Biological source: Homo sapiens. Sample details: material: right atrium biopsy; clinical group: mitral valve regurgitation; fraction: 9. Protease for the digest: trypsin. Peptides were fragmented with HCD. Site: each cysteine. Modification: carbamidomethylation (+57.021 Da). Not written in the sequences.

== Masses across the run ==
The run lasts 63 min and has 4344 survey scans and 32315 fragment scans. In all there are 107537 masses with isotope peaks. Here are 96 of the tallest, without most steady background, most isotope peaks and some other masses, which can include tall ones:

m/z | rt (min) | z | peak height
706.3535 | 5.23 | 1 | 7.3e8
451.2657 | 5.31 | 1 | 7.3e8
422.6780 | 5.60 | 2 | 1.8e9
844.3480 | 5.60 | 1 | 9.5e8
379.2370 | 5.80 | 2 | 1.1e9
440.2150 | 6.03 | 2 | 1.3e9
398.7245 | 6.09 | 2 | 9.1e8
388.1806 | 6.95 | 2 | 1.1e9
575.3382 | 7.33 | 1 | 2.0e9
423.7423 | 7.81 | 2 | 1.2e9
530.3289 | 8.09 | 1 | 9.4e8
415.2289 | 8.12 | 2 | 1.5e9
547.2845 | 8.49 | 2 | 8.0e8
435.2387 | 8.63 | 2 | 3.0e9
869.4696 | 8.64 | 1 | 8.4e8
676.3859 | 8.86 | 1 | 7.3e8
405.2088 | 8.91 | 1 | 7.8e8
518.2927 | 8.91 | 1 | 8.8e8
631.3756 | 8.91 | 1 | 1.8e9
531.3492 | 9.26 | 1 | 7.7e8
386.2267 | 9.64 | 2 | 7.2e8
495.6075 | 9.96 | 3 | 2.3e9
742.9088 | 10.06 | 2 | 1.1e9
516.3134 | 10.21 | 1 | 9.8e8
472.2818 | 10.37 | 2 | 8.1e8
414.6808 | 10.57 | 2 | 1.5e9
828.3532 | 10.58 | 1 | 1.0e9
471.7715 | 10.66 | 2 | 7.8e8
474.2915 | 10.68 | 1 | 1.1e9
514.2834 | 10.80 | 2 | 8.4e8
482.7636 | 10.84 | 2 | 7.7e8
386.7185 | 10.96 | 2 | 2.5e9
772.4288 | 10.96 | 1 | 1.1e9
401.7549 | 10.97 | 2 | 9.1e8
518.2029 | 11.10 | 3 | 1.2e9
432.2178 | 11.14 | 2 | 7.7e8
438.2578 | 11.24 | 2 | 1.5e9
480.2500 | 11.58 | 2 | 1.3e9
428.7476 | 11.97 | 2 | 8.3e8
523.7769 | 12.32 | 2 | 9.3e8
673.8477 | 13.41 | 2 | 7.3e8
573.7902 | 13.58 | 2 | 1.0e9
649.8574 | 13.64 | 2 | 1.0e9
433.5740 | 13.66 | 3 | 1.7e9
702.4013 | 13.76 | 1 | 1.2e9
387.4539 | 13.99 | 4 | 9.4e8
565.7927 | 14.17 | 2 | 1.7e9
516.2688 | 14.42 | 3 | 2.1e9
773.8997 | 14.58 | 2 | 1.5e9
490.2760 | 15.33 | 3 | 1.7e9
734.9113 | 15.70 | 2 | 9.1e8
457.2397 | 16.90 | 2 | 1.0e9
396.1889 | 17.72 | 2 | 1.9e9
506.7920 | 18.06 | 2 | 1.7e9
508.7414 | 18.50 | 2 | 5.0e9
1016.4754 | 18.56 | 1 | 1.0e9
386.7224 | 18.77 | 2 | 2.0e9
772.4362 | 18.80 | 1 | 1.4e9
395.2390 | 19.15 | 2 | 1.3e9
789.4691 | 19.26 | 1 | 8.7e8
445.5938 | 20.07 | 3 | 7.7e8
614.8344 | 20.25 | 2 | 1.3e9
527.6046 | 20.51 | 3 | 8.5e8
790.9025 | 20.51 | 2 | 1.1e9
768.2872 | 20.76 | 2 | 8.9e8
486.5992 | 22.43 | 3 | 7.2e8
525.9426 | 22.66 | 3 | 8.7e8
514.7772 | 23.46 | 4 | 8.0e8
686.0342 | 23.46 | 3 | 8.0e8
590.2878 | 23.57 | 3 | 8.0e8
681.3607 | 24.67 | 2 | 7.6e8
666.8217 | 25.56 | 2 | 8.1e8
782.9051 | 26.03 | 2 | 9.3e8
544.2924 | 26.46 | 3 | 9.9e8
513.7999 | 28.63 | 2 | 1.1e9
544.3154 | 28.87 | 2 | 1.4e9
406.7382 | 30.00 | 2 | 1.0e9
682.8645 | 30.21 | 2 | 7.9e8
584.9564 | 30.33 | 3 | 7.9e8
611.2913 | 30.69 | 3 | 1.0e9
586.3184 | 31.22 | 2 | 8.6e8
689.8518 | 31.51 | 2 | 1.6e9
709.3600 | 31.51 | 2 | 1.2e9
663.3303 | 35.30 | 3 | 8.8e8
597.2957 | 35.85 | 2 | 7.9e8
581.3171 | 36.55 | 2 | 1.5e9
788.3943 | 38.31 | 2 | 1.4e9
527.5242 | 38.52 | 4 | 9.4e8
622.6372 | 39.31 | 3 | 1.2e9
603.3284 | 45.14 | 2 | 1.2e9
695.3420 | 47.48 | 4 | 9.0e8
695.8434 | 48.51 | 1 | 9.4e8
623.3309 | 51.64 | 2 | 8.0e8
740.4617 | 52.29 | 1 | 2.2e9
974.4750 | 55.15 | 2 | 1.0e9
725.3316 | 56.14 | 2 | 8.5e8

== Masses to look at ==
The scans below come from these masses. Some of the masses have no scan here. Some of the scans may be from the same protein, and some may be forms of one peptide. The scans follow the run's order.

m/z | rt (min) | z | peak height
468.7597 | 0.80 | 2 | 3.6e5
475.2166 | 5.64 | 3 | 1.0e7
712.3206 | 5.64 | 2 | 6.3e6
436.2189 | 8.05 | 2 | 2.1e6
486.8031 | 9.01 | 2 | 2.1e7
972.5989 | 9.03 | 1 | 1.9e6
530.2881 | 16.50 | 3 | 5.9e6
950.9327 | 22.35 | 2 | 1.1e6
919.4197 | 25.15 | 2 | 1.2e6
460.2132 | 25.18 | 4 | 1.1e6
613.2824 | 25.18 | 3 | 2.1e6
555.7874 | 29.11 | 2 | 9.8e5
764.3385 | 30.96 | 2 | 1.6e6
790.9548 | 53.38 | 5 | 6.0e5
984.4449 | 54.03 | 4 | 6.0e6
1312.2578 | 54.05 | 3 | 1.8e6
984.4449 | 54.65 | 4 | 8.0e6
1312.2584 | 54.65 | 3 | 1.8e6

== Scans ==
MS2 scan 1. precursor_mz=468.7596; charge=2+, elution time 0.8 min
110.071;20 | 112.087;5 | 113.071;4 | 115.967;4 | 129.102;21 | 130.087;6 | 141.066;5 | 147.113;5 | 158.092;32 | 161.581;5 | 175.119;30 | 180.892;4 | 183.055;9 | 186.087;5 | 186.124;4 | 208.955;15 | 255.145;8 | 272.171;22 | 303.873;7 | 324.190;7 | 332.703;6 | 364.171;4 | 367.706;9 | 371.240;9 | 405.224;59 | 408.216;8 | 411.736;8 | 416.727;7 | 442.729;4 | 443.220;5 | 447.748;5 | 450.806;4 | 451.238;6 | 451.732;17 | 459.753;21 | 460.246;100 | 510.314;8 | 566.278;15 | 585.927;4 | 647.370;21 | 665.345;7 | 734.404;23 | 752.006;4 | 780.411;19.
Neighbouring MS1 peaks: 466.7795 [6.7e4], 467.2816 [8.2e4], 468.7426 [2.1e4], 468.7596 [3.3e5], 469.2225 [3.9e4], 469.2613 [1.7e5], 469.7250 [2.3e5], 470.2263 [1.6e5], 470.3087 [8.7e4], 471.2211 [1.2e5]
Fragment matches: y1 = 175.12, y2 = 272.17, y3 = 371.24, y5^2 = 332.70, y7^2 = 411.74, b2 = 186.09, b5 = 566.28, b6 = 665.35, y2-17 = 255.15, y4-17 = 510.31, y5-17 = 647.37, y5-17^2 = 324.19, y6-17 = 734.40, y6-17^2 = 367.71, a2 = 158.09, p-18^2 = 459.75, p-17^2 = 460.25, imm(H) = 110.07, imm(R-17) = 112.09
Proposed sequence: NASHRVPR
Conf.: 0.90

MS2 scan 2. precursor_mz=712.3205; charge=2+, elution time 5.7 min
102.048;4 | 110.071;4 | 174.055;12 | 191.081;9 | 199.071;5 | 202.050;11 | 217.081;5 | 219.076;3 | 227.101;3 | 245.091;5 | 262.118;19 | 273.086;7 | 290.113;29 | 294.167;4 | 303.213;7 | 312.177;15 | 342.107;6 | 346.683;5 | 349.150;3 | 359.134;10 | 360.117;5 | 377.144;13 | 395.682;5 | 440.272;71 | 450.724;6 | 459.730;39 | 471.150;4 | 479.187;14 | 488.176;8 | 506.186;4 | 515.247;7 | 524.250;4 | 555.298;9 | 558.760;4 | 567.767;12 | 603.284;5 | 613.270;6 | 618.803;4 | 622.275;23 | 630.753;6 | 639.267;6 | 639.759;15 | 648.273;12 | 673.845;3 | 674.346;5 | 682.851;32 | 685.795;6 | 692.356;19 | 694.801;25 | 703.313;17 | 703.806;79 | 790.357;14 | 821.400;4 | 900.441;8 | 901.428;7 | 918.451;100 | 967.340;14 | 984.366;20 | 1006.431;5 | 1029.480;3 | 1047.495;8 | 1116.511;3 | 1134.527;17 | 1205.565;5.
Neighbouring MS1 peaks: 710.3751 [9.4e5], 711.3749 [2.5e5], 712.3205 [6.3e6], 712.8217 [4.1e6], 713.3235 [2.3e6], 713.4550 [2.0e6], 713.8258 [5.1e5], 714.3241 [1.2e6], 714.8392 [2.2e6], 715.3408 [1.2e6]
Fragment matches: y2 = 303.21, y3 = 440.27, y4 = 555.30, y5 = 692.36, y5^2 = 346.68, y6 = 821.40, y7 = 918.45, y7^2 = 459.73, y8 = 1047.50, y8^2 = 524.25, y9 = 1134.53, y9^2 = 567.77, y10 = 1205.57, y10^2 = 603.28, b2 = 290.11, b3 = 377.14, b4 = 506.19, b8 = 984.37, b10^2 = 639.27, y5-18 = 674.35, y7-18 = 900.44, y7-17 = 901.43, y7-18^2 = 450.72, y8-18 = 1029.48, y8-18^2 = 515.25, y9-18 = 1116.51, y9-18^2 = 558.76, b3-18 = 359.13, b4-18 = 488.18, b10-17^2 = 630.75, a1 = 191.08, a2 = 262.12, a3 = 349.15, p-18^2 = 703.31, p-17^2 = 703.81, internal-SE-18 = 199.07, internal-SE = 217.08, internal-EP = 227.10, internal-HR = 294.17, internal-PEHD = 479.19, imm(H) = 110.07
Proposed sequence: W[+31.9898]ASEPEHDHRK
Conf.: 0.90

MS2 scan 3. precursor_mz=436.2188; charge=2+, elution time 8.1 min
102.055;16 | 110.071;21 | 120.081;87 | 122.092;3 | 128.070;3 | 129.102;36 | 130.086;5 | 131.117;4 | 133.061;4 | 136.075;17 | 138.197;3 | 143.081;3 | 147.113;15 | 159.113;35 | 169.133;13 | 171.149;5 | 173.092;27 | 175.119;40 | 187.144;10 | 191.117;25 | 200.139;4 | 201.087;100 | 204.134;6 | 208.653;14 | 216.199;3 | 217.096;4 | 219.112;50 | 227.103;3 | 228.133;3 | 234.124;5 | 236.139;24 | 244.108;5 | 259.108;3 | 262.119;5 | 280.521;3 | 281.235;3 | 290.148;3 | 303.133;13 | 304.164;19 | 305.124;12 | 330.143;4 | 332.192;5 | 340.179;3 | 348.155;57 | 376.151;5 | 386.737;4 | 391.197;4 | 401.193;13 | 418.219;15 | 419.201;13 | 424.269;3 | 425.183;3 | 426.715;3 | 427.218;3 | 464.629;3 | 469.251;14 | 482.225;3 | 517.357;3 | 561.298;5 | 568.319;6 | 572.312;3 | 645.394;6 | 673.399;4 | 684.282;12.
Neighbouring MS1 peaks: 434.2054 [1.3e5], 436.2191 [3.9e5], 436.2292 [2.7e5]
Fragment matches: none
Proposed sequence: unassigned

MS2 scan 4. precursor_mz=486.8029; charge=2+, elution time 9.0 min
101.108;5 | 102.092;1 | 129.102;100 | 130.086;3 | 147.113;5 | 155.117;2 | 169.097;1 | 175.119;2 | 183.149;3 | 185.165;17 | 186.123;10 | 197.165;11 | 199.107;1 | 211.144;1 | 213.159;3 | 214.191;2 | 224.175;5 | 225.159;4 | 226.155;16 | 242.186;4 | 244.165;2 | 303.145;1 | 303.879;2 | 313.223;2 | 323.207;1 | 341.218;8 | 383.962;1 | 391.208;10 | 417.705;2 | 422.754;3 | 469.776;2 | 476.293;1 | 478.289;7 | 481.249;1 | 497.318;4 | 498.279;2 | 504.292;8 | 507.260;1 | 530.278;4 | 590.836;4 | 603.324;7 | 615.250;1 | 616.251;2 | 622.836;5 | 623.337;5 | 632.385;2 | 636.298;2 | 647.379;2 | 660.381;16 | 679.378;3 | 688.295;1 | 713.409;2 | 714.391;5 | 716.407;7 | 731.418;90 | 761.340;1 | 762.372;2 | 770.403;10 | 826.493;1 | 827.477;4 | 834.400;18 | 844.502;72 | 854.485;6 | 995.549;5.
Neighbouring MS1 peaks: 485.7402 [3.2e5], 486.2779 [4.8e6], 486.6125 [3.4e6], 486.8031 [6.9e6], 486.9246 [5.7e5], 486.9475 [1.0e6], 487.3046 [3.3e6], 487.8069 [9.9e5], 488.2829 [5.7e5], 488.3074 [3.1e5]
Fragment matches: y1 = 147.11, y2 = 244.17, y3 = 341.22, y4 = 497.32, y5 = 660.38, y6 = 731.42, y7 = 844.50, y7^2 = 422.75, b2 = 242.19, b3 = 313.22, b5 = 632.39, b7 = 826.49, y1-18 = 129.10, y1-17 = 130.09, y2-18 = 226.16, y3-18 = 323.21, y6-17 = 714.39, y7-17 = 827.48, b2-18 = 224.18, b2-17 = 225.16, a1 = 101.11, a2 = 214.19, p-17^2 = 478.29, internal-AYR = 391.21, internal-LAYR = 504.29
Proposed sequence: KLAYRPPK
Conf.: 0.99

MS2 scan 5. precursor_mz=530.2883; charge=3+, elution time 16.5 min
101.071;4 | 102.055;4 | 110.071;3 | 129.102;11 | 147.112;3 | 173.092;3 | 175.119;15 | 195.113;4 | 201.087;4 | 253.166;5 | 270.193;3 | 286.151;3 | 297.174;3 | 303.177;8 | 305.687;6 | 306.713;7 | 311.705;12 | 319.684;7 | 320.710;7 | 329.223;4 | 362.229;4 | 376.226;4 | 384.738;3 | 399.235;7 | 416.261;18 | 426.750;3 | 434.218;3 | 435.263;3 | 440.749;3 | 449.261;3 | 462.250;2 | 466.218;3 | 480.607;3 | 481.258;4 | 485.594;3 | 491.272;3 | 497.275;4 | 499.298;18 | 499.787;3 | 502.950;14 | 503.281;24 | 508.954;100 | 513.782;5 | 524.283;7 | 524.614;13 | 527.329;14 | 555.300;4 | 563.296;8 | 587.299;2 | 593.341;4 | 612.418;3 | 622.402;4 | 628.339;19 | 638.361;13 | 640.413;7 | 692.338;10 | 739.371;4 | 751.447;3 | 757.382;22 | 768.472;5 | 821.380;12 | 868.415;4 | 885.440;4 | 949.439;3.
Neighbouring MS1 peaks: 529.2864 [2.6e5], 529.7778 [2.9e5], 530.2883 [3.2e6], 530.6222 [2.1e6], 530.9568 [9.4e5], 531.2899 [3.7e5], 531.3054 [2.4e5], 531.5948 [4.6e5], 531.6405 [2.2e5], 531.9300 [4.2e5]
Fragment matches: y1 = 175.12, y2 = 303.18, y3 = 416.26, y4 = 563.30, y5 = 692.34, y6 = 821.38, y7 = 949.44, b2 = 270.19, b3 = 399.24, b4 = 527.33, b5 = 640.41, b5^2 = 320.71, b6 = 768.47, b6^2 = 384.74, b7^2 = 449.26, b8^2 = 513.78, b9^2 = 587.30, y2-17 = 286.15, y4-64 = 499.30, y5-64 = 628.34, y6-64 = 757.38, y7-64 = 885.44, y7-18^2 = 466.22, b2-17 = 253.17, b5-18 = 622.40, b5-18^2 = 311.71, b6-17 = 751.45, b6-17^2 = 376.23, b7-17^2 = 440.75, a5 = 612.42, p-64^3 = 508.95, p-18^3 = 524.28, p-17^3 = 524.61, imm(Q) = 101.07, imm(E) = 102.06
Proposed sequence: LREKLQEEM[+15.9949]LQR
Conf.: 0.99

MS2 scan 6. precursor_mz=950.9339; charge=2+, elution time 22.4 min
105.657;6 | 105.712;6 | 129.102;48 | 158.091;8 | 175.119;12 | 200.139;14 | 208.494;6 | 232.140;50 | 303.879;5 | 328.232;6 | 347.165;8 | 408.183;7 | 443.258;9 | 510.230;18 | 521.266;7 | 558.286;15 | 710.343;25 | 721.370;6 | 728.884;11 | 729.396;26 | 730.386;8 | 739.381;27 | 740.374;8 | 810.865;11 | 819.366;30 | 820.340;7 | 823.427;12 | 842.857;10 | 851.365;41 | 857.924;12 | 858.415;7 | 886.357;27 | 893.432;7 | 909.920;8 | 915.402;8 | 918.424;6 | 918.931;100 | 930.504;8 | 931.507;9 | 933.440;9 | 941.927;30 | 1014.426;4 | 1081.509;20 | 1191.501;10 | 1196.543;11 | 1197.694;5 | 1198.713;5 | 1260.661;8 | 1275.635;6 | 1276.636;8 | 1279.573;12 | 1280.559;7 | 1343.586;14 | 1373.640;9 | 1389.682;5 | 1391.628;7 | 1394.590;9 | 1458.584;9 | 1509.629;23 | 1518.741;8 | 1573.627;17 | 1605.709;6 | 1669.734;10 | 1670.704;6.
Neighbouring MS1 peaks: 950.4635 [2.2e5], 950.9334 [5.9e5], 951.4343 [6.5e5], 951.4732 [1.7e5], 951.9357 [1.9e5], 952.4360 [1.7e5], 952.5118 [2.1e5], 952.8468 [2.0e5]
Fragment matches: y1 = 175.12, y2 = 232.14, y3 = 347.17, y4 = 510.23, y6 = 710.34, y7 = 823.43, y9 = 1081.51, y10 = 1196.54, y11 = 1343.59, y12 = 1458.58, y13 = 1573.63, y14^2 = 851.37, y15^2 = 915.40, b2 = 200.14, b3 = 328.23, b4 = 443.26, b5 = 558.29, b7 = 820.34, b10 = 1191.50, b12 = 1391.63, b14 = 1669.73, y1-17 = 158.09, y11-64 = 1279.57, y13-64 = 1509.63, y14-64^2 = 819.37, y14-17^2 = 842.86, b12-18 = 1373.64, p-64^2 = 918.93, p-18^2 = 941.93
Proposed sequence: AKKDDM[+15.9949]DEEISIYDGR
Conf.: 0.99

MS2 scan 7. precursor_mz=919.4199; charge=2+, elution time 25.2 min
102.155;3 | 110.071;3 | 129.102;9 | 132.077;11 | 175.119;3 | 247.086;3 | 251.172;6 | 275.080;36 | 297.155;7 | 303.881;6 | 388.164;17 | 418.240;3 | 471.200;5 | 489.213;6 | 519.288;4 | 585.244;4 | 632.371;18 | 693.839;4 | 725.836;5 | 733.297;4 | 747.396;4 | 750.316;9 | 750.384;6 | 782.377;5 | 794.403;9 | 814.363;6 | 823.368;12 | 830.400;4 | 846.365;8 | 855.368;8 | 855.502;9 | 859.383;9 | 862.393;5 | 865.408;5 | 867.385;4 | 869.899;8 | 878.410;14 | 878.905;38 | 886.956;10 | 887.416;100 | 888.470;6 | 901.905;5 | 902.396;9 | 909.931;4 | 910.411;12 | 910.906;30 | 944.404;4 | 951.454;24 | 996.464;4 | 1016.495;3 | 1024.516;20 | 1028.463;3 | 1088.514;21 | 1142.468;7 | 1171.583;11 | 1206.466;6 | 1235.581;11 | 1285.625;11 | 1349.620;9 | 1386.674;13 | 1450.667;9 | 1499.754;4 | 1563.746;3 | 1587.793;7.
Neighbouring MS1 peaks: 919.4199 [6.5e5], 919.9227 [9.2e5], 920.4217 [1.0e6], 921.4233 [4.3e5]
Fragment matches: y3 = 418.24, y4 = 519.29, y5 = 632.37, y6 = 747.40, y8 = 951.45, y9 = 1088.51, y10 = 1235.58, y11 = 1349.62, y12 = 1450.67, y12^2 = 725.84, y13 = 1563.75, y13^2 = 782.38, y14^2 = 862.39, b2 = 275.08, b3 = 388.16, b4 = 489.21, b6 = 750.32, b8 = 944.40, b10 = 1206.47, b14^2 = 846.37, y1-18 = 129.10, y9-64 = 1024.52, y10-64 = 1171.58, y11-64 = 1285.63, y12-64 = 1386.67, y12-64^2 = 693.84, y13-64 = 1499.75, y13-64^2 = 750.38, y14-64^2 = 830.40, b4-18 = 471.20, b5-18 = 585.24, b6-17 = 733.30, b10-64 = 1142.47, a2 = 247.09, p-64^2 = 887.42, p-18^2 = 910.41, p-17^2 = 910.91, imm(H) = 110.07
Proposed sequence: NCLTNFHGM[+15.9949]DLTRDK
Conf.: 0.99

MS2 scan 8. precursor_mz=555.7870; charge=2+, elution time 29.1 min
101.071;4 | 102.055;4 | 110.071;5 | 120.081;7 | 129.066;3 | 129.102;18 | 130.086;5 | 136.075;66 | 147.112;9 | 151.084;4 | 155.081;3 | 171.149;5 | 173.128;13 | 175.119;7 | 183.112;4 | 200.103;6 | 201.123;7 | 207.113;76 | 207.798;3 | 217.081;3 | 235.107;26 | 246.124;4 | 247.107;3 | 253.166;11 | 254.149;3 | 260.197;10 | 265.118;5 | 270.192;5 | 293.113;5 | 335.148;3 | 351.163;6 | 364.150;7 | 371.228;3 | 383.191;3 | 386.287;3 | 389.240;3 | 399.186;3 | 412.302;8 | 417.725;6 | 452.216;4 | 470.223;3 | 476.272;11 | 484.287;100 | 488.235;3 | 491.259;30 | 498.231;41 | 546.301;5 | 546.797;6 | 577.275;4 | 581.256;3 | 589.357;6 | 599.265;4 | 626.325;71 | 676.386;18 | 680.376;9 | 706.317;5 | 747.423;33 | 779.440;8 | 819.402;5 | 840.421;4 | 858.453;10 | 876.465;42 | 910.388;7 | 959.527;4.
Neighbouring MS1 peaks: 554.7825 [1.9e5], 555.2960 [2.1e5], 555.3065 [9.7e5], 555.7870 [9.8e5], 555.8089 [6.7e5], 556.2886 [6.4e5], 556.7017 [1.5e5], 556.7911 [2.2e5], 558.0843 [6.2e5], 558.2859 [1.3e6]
Fragment matches: y1 = 147.11, y2 = 260.20, y3 = 389.24, y4 = 476.27, y5 = 589.36, y6 = 676.39, y7 = 747.42, y8 = 876.47, b2 = 235.11, b3 = 364.15, y1-18 = 129.10, y1-17 = 130.09, y3-18 = 371.23, y8-18 = 858.45, a2 = 207.11, internal-SL-28 = 173.13, internal-SL-18 = 183.11, internal-SL = 201.12, internal-SE = 217.08, internal-YE-28 = 265.12, internal-YE = 293.11, imm(E) = 102.06, imm(Y) = 136.08
Proposed sequence: AYEASLSEIK
Conf.: 0.99

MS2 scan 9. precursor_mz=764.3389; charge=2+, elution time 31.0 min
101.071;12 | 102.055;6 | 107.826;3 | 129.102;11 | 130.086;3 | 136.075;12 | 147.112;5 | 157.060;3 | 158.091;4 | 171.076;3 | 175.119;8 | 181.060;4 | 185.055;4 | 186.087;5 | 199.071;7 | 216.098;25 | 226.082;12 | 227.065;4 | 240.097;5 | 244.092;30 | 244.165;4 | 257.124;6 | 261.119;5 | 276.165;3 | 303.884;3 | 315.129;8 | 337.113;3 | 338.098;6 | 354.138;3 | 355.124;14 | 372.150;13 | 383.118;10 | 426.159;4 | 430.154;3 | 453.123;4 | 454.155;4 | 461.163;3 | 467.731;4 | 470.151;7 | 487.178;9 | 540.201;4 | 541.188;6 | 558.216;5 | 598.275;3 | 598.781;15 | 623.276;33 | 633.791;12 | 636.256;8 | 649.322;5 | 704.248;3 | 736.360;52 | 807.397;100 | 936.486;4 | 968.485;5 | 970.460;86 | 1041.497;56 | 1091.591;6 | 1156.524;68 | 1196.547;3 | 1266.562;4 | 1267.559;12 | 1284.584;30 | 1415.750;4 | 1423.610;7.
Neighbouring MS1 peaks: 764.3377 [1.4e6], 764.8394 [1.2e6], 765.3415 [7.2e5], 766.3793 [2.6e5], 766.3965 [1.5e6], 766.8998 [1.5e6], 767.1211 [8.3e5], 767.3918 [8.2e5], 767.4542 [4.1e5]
Fragment matches: y1 = 175.12, y2 = 276.17, y5 = 623.28, y6 = 736.36, y7 = 807.40, y8 = 970.46, y9 = 1041.50, y10 = 1156.52, y11 = 1284.58, b2 = 244.09, b3 = 372.15, b4 = 487.18, b5 = 558.22, y1-17 = 158.09, y11-18 = 1266.56, y11-17 = 1267.56, y11-18^2 = 633.79, b2-18 = 226.08, b2-17 = 227.07, b3-18 = 354.14, b3-17 = 355.12, b4-17 = 470.15, b5-18 = 540.20, b5-17 = 541.19, b6-17 = 704.25, a2 = 216.10, internal-N[-17.0265]S-28 = 157.06, internal-N[-17.0265]S = 185.06, internal-QDA = 315.13, imm(Q) = 101.07, imm(E) = 102.06, imm(Y) = 136.08
Proposed sequence: NEQDAYAIN[-17.0265]SYTR
Conf.: 0.70

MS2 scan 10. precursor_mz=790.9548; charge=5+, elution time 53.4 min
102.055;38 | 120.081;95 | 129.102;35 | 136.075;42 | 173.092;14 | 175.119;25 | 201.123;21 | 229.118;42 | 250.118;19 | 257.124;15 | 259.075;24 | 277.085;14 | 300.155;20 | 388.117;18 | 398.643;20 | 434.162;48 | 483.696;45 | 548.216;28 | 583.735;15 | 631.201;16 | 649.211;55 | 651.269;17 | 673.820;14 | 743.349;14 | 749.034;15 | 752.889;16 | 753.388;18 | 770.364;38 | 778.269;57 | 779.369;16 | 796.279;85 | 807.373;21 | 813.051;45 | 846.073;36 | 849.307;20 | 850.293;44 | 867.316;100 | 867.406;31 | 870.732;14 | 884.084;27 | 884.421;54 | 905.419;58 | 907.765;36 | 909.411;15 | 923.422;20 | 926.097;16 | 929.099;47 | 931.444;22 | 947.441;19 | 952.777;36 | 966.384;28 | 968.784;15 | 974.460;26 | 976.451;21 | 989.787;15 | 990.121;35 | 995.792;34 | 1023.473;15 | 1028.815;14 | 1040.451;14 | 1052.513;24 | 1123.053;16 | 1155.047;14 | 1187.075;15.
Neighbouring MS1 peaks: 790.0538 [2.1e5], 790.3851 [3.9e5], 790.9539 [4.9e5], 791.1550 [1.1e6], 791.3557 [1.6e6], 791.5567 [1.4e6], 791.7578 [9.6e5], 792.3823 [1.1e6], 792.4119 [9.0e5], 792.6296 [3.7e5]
Fragment matches: y1 = 175.12, y8 = 1040.45, y19^2 = 1155.05, y19^3 = 770.36, y20^3 = 813.05, y21^3 = 867.41, y22^3 = 905.42, y23^3 = 929.10, y24^3 = 952.78, y25^3 = 995.79, y26^3 = 1028.82, b2 = 277.09, b5 = 649.21, b6 = 796.28, b7 = 867.32, b8 = 966.38, b2-18 = 259.08, b3-18 = 388.12, b5-18 = 631.20, b6-18 = 778.27, b7-18 = 849.31, b7-17 = 850.29, a1 = 102.06, internal-VE-28 = 201.12, internal-VE = 229.12, internal-AAN = 257.12, internal-AVE = 300.16, imm(F) = 120.08, imm(Y) = 136.08
Proposed sequence: EM[+15.9949]EENFAVEAANYQDTIGRLQDEIQNM[+31.9898]KEEMAR
Conf.: 0.20
Next best: EM[+15.9949]EENFAVEAANYQDTIGRLQDEIQNMKEEM[+31.9898]AR (confidence 0.15)
Positional isomers that this scan does not fully resolve.

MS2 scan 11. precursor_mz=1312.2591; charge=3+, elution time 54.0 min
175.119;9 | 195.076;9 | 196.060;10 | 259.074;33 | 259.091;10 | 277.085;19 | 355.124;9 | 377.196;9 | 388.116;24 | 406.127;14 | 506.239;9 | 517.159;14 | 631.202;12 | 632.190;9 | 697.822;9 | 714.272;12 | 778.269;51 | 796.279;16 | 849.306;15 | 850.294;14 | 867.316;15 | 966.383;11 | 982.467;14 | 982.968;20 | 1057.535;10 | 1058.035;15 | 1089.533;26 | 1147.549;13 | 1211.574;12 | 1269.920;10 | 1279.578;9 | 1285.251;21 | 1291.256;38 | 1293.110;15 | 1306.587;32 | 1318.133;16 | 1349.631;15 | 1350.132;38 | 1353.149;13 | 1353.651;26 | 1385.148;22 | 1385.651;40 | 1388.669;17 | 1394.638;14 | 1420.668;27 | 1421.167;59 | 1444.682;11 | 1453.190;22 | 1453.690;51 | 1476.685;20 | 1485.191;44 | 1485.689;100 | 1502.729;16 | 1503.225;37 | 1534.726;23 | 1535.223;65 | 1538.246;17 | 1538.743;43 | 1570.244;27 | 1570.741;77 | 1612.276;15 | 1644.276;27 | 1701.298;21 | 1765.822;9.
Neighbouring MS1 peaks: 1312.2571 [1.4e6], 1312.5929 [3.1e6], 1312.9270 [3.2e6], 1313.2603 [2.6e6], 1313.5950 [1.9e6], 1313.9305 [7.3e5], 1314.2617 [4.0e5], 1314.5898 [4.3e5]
Fragment matches: y1 = 175.12, y3 = 377.20, y4 = 506.24, y11 = 1394.64, y11^2 = 697.82, y16^2 = 982.47, y18^2 = 1089.53, y22^2 = 1349.63, y23^2 = 1385.15, y24^2 = 1420.67, y25^2 = 1485.19, y26^2 = 1534.73, y27^2 = 1570.24, b2 = 277.09, b3 = 406.13, b6 = 796.28, b7 = 867.32, b8 = 966.38, y18-64^2 = 1057.54, y23-64^2 = 1353.15, y24-64^2 = 1388.67, y25-64^2 = 1453.19, y25-17^2 = 1476.69, y26-64^2 = 1502.73, y27-64^2 = 1538.25, b2-18 = 259.07, b3-18 = 388.12, b4-18 = 517.16, b5-18 = 631.20, b5-17 = 632.19, b6-18 = 778.27, b7-18 = 849.31, b7-17 = 850.29, p-17^3 = 1306.59, y16^2 iso1 = 982.97, y18-64^2 iso1 = 1058.04, y22^2 iso1 = 1350.13, y23-64^2 iso1 = 1353.65, y23^2 iso1 = 1385.65, y24^2 iso1 = 1421.17, y25-64^2 iso1 = 1453.69, y25^2 iso1 = 1485.69, y26-64^2 iso1 = 1503.23, y26^2 iso1 = 1535.22, y27-64^2 iso1 = 1538.74, y27^2 iso1 = 1570.74
Proposed sequence: EM[+15.9949]EENFAVEAANYQDTIGRLQDEIQNM[+15.9949]KEEMAR
Conf.: 0.90

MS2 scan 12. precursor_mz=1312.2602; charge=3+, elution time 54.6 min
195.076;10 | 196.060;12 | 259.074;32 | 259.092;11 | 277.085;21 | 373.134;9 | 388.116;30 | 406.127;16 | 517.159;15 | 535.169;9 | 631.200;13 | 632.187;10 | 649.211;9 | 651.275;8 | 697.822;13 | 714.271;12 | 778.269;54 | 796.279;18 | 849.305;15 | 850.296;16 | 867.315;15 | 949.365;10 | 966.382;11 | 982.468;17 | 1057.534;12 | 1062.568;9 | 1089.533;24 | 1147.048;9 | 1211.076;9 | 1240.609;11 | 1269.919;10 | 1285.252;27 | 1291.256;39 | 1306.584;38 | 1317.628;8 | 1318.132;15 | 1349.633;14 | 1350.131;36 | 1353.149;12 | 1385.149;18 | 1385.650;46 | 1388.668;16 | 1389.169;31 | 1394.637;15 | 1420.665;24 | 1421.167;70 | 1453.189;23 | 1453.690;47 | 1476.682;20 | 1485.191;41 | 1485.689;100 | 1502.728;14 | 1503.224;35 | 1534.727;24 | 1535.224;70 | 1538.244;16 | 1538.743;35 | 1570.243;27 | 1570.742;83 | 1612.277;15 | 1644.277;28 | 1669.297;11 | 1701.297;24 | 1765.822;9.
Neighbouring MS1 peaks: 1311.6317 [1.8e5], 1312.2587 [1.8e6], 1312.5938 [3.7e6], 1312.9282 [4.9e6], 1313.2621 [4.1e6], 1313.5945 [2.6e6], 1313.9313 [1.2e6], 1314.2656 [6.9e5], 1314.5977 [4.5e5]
The same precursor as scan 11. A modification may sit on another residue here, which would move the fragments between the two sites. The peaks in common include that scan's y16^2, y18^2, y22^2, y23^2, y24^2, y25^2, y26^2 and y27^2.
Fragment matches: y5 = 651.28, y11 = 1394.64, y11^2 = 697.82, y16^2 = 982.47, y18^2 = 1089.53, y19^2 = 1147.05, y20^2 = 1211.08, y22^2 = 1349.63, y23^2 = 1385.15, y24^2 = 1420.67, y25^2 = 1485.19, y26^2 = 1534.73, y27^2 = 1570.24, b2 = 277.09, b3 = 406.13, b4 = 535.17, b5 = 649.21, b6 = 796.28, b7 = 867.32, b8 = 966.38, y18-64^2 = 1057.53, y22-64^2 = 1317.63, y23-64^2 = 1353.15, y24-64^2 = 1388.67, y25-64^2 = 1453.19, y25-17^2 = 1476.68, y26-64^2 = 1502.73, y27-64^2 = 1538.24, b2-18 = 259.07, b3-18 = 388.12, b4-18 = 517.16, b5-18 = 631.20, b5-17 = 632.19, b6-18 = 778.27, b7-18 = 849.31, b7-17 = 850.30, b8-17 = 949.37, p-17^3 = 1306.58, internal-EEN = 373.13, y22-64^2 iso1 = 1318.13, y22^2 iso1 = 1350.13, y23^2 iso1 = 1385.65, y24-64^2 iso1 = 1389.17, y24^2 iso1 = 1421.17, y25-64^2 iso1 = 1453.69, y25^2 iso1 = 1485.69, y26-64^2 iso1 = 1503.22, y26^2 iso1 = 1535.22, y27-64^2 iso1 = 1538.74, y27^2 iso1 = 1570.74
Proposed sequence: EM[+15.9949]EENFAVEAANYQDTIGRLQDEIQNMKEEM[+15.9949]AR
Conf.: 0.90
Next best: EM[+15.9949]EENFAVEAANYQDTIGRLQDEIQNM[+15.9949]KEEMAR (confidence 0.05)
Positional isomers that this scan does not fully resolve.

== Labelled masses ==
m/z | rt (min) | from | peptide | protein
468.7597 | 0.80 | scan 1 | NASHRVPR | MTUS1
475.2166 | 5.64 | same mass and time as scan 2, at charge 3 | W[+31.9898]ASEPEHDHRK | CYC1
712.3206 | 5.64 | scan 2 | W[+31.9898]ASEPEHDHRK | CYC1
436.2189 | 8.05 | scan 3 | unknown | -
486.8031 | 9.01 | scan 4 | KLAYRPPK | CYC1
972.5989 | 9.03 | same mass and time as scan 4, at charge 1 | KLAYRPPK | CYC1
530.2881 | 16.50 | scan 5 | LREKLQEEM[+15.9949]LQR | VIM
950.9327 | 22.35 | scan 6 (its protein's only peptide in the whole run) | AKKDDM[+15.9949]DEEISIYDGR | CLGN (rests on one peptide)
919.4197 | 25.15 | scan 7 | NCLTNFHGM[+15.9949]DLTRDK | RPS3A
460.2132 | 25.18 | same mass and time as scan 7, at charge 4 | NCLTNFHGM[+15.9949]DLTRDK | RPS3A
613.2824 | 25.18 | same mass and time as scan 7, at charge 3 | NCLTNFHGM[+15.9949]DLTRDK | RPS3A
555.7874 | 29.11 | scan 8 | AYEASLSEIK | MTUS1
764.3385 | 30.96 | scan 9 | NEQDAYAIN[-17.0265]SYTR (uncertain) | ACAT1, if the peptide is right
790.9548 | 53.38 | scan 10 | EM[+15.9949]EENFAVEAANYQDTIGRLQDEIQNM[+31.9898]KEEMAR (only a guess) | VIM, if the peptide is right
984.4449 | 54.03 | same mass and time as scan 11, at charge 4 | EM[+15.9949]EENFAVEAANYQDTIGRLQDEIQNM[+15.9949]KEEMAR | VIM
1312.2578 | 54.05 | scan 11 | EM[+15.9949]EENFAVEAANYQDTIGRLQDEIQNM[+15.9949]KEEMAR | VIM
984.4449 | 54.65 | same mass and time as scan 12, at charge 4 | EM[+15.9949]EENFAVEAANYQDTIGRLQDEIQNMKEEM[+15.9949]AR (site uncertain) | VIM
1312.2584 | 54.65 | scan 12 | EM[+15.9949]EENFAVEAANYQDTIGRLQDEIQNMKEEM[+15.9949]AR (site uncertain) | VIM

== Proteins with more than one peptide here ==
- Scans 1 and 8: 2 peptides of Microtubule-associated tumor suppressor 1 (MTUS1, Q9ULD2). These scans cover residues 596-603 and 1065-1074 of its 1270 residues.
- Scans 2 and 4: 2 peptides of Cytochrome c1, heme protein, mitochondrial (CYC1, P08574). These scans cover residues 276-286 and 318-325 of its 325 residues.
- Scans 5, 11 and 12: 2 peptides of Vimentin (VIM, P08670). These scans cover residues 185-196 and 346-378 of its 466 residues. Scan 10 may belong here too.